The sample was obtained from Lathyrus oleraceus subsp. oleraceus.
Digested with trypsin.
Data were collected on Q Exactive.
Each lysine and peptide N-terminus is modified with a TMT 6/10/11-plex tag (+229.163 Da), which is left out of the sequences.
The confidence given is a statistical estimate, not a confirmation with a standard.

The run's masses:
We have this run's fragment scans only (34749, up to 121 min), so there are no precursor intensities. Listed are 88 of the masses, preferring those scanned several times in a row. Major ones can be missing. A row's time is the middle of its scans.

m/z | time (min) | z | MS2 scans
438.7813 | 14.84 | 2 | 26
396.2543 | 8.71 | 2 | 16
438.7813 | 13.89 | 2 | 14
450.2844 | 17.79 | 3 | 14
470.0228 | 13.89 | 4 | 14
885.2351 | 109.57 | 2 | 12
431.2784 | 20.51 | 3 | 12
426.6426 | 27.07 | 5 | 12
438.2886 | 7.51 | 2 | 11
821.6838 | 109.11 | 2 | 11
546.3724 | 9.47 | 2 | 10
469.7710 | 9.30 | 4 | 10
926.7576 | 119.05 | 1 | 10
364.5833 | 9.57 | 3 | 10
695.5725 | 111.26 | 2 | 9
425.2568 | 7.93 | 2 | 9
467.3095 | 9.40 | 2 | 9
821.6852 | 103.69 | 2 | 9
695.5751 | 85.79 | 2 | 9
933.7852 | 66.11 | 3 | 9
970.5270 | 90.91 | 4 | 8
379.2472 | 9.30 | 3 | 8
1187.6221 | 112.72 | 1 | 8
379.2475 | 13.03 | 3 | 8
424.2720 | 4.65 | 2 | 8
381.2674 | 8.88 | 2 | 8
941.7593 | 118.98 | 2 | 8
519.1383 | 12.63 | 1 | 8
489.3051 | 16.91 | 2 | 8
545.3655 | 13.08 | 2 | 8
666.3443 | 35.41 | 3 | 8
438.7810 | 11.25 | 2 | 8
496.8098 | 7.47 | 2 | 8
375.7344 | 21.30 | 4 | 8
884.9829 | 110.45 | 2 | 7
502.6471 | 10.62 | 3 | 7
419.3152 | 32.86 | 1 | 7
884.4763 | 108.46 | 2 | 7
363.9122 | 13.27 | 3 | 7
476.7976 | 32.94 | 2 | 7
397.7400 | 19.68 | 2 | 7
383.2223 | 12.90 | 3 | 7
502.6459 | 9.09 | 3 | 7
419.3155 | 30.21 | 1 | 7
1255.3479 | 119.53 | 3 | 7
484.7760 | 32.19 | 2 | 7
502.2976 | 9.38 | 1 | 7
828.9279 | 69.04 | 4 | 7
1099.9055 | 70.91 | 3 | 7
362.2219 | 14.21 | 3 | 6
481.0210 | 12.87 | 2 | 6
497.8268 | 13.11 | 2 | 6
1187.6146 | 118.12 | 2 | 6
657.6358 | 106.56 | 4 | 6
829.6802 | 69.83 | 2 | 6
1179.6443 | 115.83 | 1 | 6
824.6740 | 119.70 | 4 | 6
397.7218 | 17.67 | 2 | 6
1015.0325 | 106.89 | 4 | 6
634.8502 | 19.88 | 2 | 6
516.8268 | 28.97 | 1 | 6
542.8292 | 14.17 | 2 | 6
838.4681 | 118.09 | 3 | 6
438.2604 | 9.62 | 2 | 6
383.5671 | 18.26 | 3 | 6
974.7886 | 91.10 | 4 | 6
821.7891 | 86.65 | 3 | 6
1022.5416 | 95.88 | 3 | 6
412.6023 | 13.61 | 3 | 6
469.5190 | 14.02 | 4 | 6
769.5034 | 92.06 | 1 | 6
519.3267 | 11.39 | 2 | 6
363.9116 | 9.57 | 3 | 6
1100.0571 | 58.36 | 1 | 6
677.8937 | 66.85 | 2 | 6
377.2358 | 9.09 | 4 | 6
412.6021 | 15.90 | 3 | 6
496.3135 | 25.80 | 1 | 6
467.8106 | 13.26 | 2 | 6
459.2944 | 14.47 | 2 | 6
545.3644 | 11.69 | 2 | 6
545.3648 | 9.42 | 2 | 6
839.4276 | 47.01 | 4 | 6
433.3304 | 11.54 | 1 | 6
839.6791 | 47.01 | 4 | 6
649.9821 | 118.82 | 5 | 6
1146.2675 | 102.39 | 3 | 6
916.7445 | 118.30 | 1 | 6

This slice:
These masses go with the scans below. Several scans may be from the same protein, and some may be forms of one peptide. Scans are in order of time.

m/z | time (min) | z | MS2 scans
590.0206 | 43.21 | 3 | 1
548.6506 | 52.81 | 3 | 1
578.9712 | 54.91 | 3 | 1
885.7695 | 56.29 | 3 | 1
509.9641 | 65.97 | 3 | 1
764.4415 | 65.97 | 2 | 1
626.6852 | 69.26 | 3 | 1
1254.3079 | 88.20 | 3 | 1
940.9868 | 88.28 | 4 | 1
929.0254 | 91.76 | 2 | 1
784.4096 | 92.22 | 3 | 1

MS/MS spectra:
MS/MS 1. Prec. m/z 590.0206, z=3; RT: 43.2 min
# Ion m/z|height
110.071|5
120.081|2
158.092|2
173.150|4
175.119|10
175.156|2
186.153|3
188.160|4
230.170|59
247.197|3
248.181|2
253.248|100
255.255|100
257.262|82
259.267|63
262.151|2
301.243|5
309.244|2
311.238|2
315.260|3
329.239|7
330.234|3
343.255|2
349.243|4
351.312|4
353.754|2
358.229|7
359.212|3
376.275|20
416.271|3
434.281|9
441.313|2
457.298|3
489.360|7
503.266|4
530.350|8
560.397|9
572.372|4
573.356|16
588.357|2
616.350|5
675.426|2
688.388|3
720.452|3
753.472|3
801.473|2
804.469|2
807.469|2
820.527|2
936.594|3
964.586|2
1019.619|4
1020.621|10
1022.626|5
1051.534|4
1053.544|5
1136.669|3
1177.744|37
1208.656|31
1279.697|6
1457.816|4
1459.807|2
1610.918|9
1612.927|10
Peptide call: FKTEEDAIK - strong, 90%
Ions assigned: 376.275 = y1, 489.360 = y2, 560.397 = y3, 675.426 = y4, 804.469 = y5, 964.586 = b4, 1208.656 = b6, 1279.697 = b7, 349.243 = a1, 936.594 = a4, 120.081 = Imm-F, 230.170 = tag ion

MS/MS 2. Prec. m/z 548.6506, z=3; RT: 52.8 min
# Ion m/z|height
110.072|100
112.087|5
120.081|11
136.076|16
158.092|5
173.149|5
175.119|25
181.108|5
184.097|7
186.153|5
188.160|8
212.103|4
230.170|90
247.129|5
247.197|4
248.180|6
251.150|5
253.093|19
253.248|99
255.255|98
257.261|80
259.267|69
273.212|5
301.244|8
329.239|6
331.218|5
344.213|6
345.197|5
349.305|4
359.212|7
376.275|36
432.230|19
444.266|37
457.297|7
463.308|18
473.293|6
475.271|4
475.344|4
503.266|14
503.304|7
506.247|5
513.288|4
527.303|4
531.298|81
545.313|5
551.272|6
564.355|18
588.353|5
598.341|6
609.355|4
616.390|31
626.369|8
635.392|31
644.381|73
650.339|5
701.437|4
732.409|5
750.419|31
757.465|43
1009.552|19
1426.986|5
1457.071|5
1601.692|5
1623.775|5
Peptide call: VDSLIHDATSK - very strong, 99%
Ions assigned: 376.275 = y1, 463.308 = y2, 564.355 = y3, 635.392 = y4, 750.419 = y5, 329.239 = b1, 444.266 = b2, 531.298 = b3, 644.381 = b4, 757.465 = b5, 1009.552 = b7, 732.409 = y5-18, 513.288 = b3-18, 626.369 = b4-18, 301.244 = a1, 503.304 = a3, 616.390 = a4, 251.150 = int(IH), 253.093 = int(HD), 110.072 = Imm-H, 230.170 = tag ion

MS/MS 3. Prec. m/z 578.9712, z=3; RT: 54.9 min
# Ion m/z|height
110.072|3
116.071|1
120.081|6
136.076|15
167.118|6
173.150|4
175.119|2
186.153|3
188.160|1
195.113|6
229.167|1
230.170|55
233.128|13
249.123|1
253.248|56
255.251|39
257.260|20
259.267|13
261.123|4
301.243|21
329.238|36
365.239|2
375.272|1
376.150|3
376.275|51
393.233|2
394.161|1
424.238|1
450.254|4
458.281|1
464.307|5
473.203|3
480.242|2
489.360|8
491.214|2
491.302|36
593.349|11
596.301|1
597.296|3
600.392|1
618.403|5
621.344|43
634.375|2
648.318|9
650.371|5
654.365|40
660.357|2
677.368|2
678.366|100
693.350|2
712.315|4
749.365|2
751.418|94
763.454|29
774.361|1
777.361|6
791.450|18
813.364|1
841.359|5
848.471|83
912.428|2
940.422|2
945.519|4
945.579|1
Peptide call: YGM[Oxidation]DEYLEIK - strong, 90%
Ions assigned: 376.275 = y1, 489.360 = y2, 618.403 = y3, 393.233 = b1, 450.254 = b2, 597.296 = b3, 712.315 = b4, 841.359 = b5, 600.392 = y3-18, 648.318 = b4-64, 777.361 = b5-64, 940.422 = b6-64, 365.239 = a1, 813.364 = a5, 136.076 = Imm-Y, 230.170 = tag ion
Probably mixed in: VYEGIPPPYDK [z=3] - 491.302 = y2, 621.344 = b3, 654.365 = y3, 678.366 = b4, 751.418 = y4, 791.450 = b5, 848.471 = y5, 945.519 = y6

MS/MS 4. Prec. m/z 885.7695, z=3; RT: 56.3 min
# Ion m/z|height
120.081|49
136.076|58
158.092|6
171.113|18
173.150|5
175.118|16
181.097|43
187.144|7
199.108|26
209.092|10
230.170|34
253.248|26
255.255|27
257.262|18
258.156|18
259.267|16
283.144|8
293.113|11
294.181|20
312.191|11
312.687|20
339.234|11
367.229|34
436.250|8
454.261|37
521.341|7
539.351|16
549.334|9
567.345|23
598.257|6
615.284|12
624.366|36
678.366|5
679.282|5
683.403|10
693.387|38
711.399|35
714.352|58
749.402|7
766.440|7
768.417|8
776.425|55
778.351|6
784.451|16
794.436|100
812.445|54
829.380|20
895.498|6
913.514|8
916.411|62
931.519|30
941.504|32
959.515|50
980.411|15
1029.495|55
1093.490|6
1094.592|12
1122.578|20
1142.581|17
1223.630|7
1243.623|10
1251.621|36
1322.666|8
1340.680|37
Peptide call: HSLGSTFYEPTIISDVNNEM[Oxidation]R - very strong, 99%
Ions assigned: 175.118 = y1, 679.282 = y5, 778.351 = y6, 980.411 = y8, 1093.490 = y9, 367.229 = b1, 454.261 = b2, 567.345 = b3, 624.366 = b4, 312.687 = b4^2, 711.399 = b5, 812.445 = b6, 959.515 = b7, 1122.578 = b8, 1251.621 = b9, 158.092 = y1-17, 258.156 = y2-64, 615.284 = y5-64, 714.352 = y6-64, 829.380 = y7-64, 916.411 = y8-64, 1029.495 = y9-64, 1142.581 = y10-64, 1243.623 = y11-64, 1340.680 = y12-64, 436.250 = b2-18, 549.334 = b3-18, 693.387 = b5-18, 794.436 = b6-18, 941.504 = b7-18, 339.234 = a1, 539.351 = a3, 683.403 = a5, 784.451 = a6, 931.519 = a7, 1223.630 = a9, 171.113 = int(LG), 181.097 = int(PT-18), 199.108 = int(PT), 293.113 = int(YE), 294.181 = int(PTI-18), 312.191 = int(PTI), 120.081 = Imm-F, 136.076 = Imm-Y, 230.170 = tag ion

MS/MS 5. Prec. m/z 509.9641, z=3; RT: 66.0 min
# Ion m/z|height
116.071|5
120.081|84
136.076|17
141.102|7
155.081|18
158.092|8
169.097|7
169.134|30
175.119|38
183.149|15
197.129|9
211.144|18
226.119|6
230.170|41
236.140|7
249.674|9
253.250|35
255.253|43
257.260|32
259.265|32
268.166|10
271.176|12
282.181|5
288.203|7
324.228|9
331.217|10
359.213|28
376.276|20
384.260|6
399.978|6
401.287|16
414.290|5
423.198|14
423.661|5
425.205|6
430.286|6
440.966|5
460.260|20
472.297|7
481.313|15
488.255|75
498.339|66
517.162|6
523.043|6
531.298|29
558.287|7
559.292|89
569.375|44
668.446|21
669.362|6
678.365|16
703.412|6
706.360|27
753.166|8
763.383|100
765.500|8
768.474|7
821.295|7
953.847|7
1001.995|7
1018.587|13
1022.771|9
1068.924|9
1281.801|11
Peptide call: EEAFGPVAPLLR - very strong, 99%
Ions assigned: 175.119 = y1, 288.203 = y2, 401.287 = y3, 498.339 = y4, 249.674 = y4^2, 569.375 = y5, 668.446 = y6, 765.500 = y7, 359.213 = b1, 488.255 = b2, 559.292 = b3, 706.360 = b4, 763.383 = b5, 158.092 = y1-17, 271.176 = y2-17, 384.260 = y3-17, 481.313 = y4-17, 331.217 = a1, 460.260 = a2, 531.298 = a3, 678.365 = a4, 141.102 = int(AP-28), 155.081 = int(GP), 169.097 = int(AP), 169.134 = int(PV-28), 183.149 = int(PL-28), 197.129 = int(PV), 211.144 = int(PL), 268.166 = int(PVA), 282.181 = int(APL), 324.228 = int(PLL), 120.081 = Imm-F, 230.170 = tag ion

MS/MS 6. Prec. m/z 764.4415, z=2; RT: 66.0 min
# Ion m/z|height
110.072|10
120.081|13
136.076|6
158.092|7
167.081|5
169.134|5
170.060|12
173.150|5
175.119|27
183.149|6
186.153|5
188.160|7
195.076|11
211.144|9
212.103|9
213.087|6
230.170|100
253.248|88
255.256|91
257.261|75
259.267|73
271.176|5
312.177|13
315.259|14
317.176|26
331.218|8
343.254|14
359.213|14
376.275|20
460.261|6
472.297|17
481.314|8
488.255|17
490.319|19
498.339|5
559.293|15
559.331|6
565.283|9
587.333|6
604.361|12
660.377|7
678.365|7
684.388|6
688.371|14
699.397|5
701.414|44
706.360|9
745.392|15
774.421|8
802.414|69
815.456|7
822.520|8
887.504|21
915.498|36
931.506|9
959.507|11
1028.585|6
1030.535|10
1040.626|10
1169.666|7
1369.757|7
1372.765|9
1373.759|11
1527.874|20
The same neutral mass as scan 5, at another charge and at about the same time. Shared peaks include scan 5's b1, b2, b3, b4, y1 and y4.
Peptide call: EEAFGPVAPLLR - very strong, 99%
Ions assigned: 175.119 = y1, 498.339 = y4, 822.520 = y8, 1040.626 = y10, 1169.666 = y11, 359.213 = b1, 488.255 = b2, 559.293 = b3, 706.360 = b4, 959.507 = b7, 1030.535 = b8, 158.092 = y1-17, 271.176 = y2-17, 481.314 = y4-17, 331.218 = a1, 460.261 = a2, 678.365 = a4, 931.506 = a7, 1527.874 = parent, 120.081 = Imm-F, 230.170 = tag ion

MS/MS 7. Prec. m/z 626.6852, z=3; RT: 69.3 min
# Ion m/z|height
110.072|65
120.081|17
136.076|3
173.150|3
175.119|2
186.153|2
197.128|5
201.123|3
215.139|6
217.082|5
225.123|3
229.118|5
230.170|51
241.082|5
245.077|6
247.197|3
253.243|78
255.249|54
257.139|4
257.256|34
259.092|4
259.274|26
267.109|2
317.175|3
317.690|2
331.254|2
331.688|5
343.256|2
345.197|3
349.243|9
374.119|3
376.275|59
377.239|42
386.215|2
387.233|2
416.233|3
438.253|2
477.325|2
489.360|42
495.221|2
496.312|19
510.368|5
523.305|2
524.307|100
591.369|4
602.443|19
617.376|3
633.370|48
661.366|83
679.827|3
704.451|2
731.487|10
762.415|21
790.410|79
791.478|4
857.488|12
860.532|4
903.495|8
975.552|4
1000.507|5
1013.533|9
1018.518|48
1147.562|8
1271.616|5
Peptide call: FFHELDEELLK - very strong, 99%
Ions assigned: 376.275 = y1, 489.360 = y2, 602.443 = y3, 731.487 = y4, 860.532 = y5, 975.552 = y6, 377.239 = b1, 524.307 = b2, 661.366 = b3, 790.410 = b4, 903.495 = b5, 1018.518 = b6, 1147.562 = b7, 1000.507 = b6-18, 349.243 = a1, 496.312 = a2, 633.370 = a3, 762.415 = a4, 201.123 = int(LD-28), 217.082 = int(DE-28), 229.118 = int(LD), 241.082 = int(EE-18), 245.077 = int(DE), 259.092 = int(EE), 267.109 = int(HE), 374.119 = int(DEE), 495.221 = int(HELD), 110.072 = Imm-H, 120.081 = Imm-F, 230.170 = tag ion

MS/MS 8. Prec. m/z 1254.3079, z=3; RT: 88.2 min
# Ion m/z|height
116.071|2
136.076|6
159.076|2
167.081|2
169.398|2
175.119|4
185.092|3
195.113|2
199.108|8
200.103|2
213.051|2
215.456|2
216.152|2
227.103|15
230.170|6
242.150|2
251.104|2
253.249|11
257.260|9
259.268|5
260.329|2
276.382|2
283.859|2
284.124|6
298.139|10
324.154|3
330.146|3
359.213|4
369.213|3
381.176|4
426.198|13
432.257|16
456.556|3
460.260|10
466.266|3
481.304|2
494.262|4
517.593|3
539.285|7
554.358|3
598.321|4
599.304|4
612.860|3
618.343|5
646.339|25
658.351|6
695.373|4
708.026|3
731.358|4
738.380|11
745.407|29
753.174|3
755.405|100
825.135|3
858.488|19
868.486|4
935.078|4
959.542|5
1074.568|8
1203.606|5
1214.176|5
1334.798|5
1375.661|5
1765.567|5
Peptide call: ETWVLTDEGNSYTTLGSPEAQLISAIPPEGISR - strong, 90%
Ions assigned: 175.119 = y1, 432.257 = y4, 658.351 = y6, 755.405 = y7, 868.486 = y8, 359.213 = b1, 460.260 = b2, 646.339 = b3, 745.407 = b4, 858.488 = b5, 959.542 = b6, 1074.568 = b7, 1203.606 = b8, 738.380 = y7-17, 618.343 = a3, 159.076 = int(SA), 167.081 = int(SP-18), 185.092 = int(SP), 195.113 = int(PP), 199.108 = int(PE-28), 200.103 = int(AQ), 227.103 = int(PE), 242.150 = int(QL), 251.104 = int(SY), 284.124 = int(PEG), 298.139 = int(PEA), 324.154 = int(PPE), 369.213 = int(SAIP), 381.176 = int(PPEG), 426.198 = int(PEAQ), 494.262 = int(PPEGI), 539.285 = int(PEAQL), 136.076 = Imm-Y, 230.170 = tag ion

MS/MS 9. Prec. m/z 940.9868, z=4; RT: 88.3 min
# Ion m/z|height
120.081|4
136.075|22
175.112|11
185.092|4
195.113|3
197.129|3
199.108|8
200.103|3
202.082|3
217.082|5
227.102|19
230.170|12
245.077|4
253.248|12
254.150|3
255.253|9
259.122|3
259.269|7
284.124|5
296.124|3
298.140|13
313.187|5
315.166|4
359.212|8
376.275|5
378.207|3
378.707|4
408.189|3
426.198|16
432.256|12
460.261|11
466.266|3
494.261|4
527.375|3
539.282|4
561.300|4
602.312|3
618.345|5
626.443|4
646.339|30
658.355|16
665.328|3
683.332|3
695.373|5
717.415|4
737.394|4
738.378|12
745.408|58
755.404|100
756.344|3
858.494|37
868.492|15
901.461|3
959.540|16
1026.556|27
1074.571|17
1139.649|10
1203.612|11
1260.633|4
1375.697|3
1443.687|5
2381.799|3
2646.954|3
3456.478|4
The same neutral mass as scan 8, at another charge and at about the same time. Shared peaks include that scan's b5, b6, b7, b8, y4, y6, y7 and y8.
Peptide call: ETWVLTDEGNSYTTLGSPEAQLISAIPPEGISR - very strong, 99%
Ions assigned: 432.256 = y4, 561.300 = y5, 658.355 = y6, 755.404 = y7, 378.207 = y7^2, 868.492 = y8, 1026.556 = y10, 1139.649 = y11, 359.212 = b1, 460.261 = b2, 646.339 = b3, 745.408 = b4, 858.494 = b5, 959.540 = b6, 1074.571 = b7, 1203.612 = b8, 1260.633 = b9, 737.394 = y7-18, 738.378 = y7-17, 717.415 = y14-18^2, 1443.687 = b11-18, 618.345 = a3, 185.092 = int(SP), 195.113 = int(PP), 199.108 = int(PE-28), 200.103 = int(AQ), 202.082 = int(NS), 217.082 = int(TD), 227.102 = int(PE), 245.077 = int(DE), 284.124 = int(PEG), 298.140 = int(PEA), 313.187 = int(AQL), 426.198 = int(PEAQ), 494.261 = int(PPEGI), 539.282 = int(PEAQL), 136.075 = Imm-Y, 230.170 = tag ion

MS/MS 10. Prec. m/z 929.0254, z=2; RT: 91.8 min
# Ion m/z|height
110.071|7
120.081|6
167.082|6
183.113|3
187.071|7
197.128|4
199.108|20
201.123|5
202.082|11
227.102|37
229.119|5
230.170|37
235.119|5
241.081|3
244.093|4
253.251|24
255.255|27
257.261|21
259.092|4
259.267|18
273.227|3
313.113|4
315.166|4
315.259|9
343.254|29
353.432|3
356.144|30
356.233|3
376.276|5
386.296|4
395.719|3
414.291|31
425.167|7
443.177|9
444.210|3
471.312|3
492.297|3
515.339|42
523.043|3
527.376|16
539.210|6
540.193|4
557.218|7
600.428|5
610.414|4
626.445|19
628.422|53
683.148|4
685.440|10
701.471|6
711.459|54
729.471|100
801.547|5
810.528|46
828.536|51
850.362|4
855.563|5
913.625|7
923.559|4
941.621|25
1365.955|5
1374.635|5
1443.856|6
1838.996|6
Peptide call: LATLTVIPEESNLDL - very strong, 99%
Ions assigned: 343.254 = b1, 414.291 = b2, 515.339 = b3, 628.422 = b4, 729.471 = b5, 828.536 = b6, 941.621 = b7, 229.119 = y2-18, 610.414 = b4-18, 711.459 = b5-18, 810.528 = b6-18, 315.259 = a1, 386.296 = a2, 600.428 = a4, 701.471 = a5, 913.625 = a7, 183.113 = int(TV-18), 199.108 = int(PE-28), 201.123 = int(TV), 202.082 = int(SN), 227.102 = int(PE), 241.081 = int(EE-18), 259.092 = int(EE), 315.166 = int(SNL), 356.144 = int(PEE), 443.177 = int(PEES), 444.210 = int(ESNL), 557.218 = int(PEESN), 230.170 = tag ion

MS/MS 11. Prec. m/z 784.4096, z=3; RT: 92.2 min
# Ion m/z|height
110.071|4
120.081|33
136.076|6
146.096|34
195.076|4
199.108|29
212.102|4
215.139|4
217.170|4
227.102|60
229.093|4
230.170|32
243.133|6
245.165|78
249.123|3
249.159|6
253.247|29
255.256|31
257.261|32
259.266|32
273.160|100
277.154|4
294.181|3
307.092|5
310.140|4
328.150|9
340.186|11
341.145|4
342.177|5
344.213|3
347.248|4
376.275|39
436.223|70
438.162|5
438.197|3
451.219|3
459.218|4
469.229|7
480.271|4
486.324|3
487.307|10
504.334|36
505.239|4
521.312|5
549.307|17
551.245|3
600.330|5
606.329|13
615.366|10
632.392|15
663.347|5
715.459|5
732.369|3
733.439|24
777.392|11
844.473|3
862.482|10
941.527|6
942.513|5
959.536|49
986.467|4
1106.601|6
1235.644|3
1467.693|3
Peptide call: not identified

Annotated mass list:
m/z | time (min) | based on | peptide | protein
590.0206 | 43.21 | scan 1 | FKTEEDAIK | Succinate-semialdehyde dehydrogenase (A0A9D4YJN2)
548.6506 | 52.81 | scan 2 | VDSLIHDATSK | Succinate-semialdehyde dehydrogenase (A0A9D4YJN2)
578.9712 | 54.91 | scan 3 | YGM[Oxidation]DEYLEIK | Succinate-semialdehyde dehydrogenase (A0A9D4YJN2)
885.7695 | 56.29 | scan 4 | HSLGSTFYEPTIISDVNNEM[Oxidation]R | Succinate-semialdehyde dehydrogenase (A0A9D4YJN2)
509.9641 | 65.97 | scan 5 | EEAFGPVAPLLR | Succinate-semialdehyde dehydrogenase (A0A9D4YJN2)
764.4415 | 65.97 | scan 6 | EEAFGPVAPLLR | Succinate-semialdehyde dehydrogenase (A0A9D4YJN2)
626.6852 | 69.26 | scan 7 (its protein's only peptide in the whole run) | FFHELDEELLK | Very-long-chain 3-oxoacyl-CoA reductase 1 (A0A9D4WR45) (rests on one peptide)
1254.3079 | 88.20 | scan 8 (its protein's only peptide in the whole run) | ETWVLTDEGNSYTTLGSPEAQLISAIPPEGISR | phenylalanine--tRNA ligase (A0A9D4VRW7) (rests on one peptide)
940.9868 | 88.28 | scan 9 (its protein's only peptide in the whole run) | ETWVLTDEGNSYTTLGSPEAQLISAIPPEGISR | phenylalanine--tRNA ligase (A0A9D4VRW7) (rests on one peptide)
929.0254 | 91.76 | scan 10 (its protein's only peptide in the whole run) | LATLTVIPEESNLDL | Protease Do-like 14 (A0A9D4XSM4) (rests on one peptide)
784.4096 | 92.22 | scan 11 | not assigned | -

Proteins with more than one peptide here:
- Scans 1, 2, 3, 4, 5 and 6: 5 peptides of Succinate-semialdehyde dehydrogenase (KIW84_010327, A0A9D4YJN2). These scans cover residues 429-439, 450-470, 474-494 and 556-565 of its 575 residues.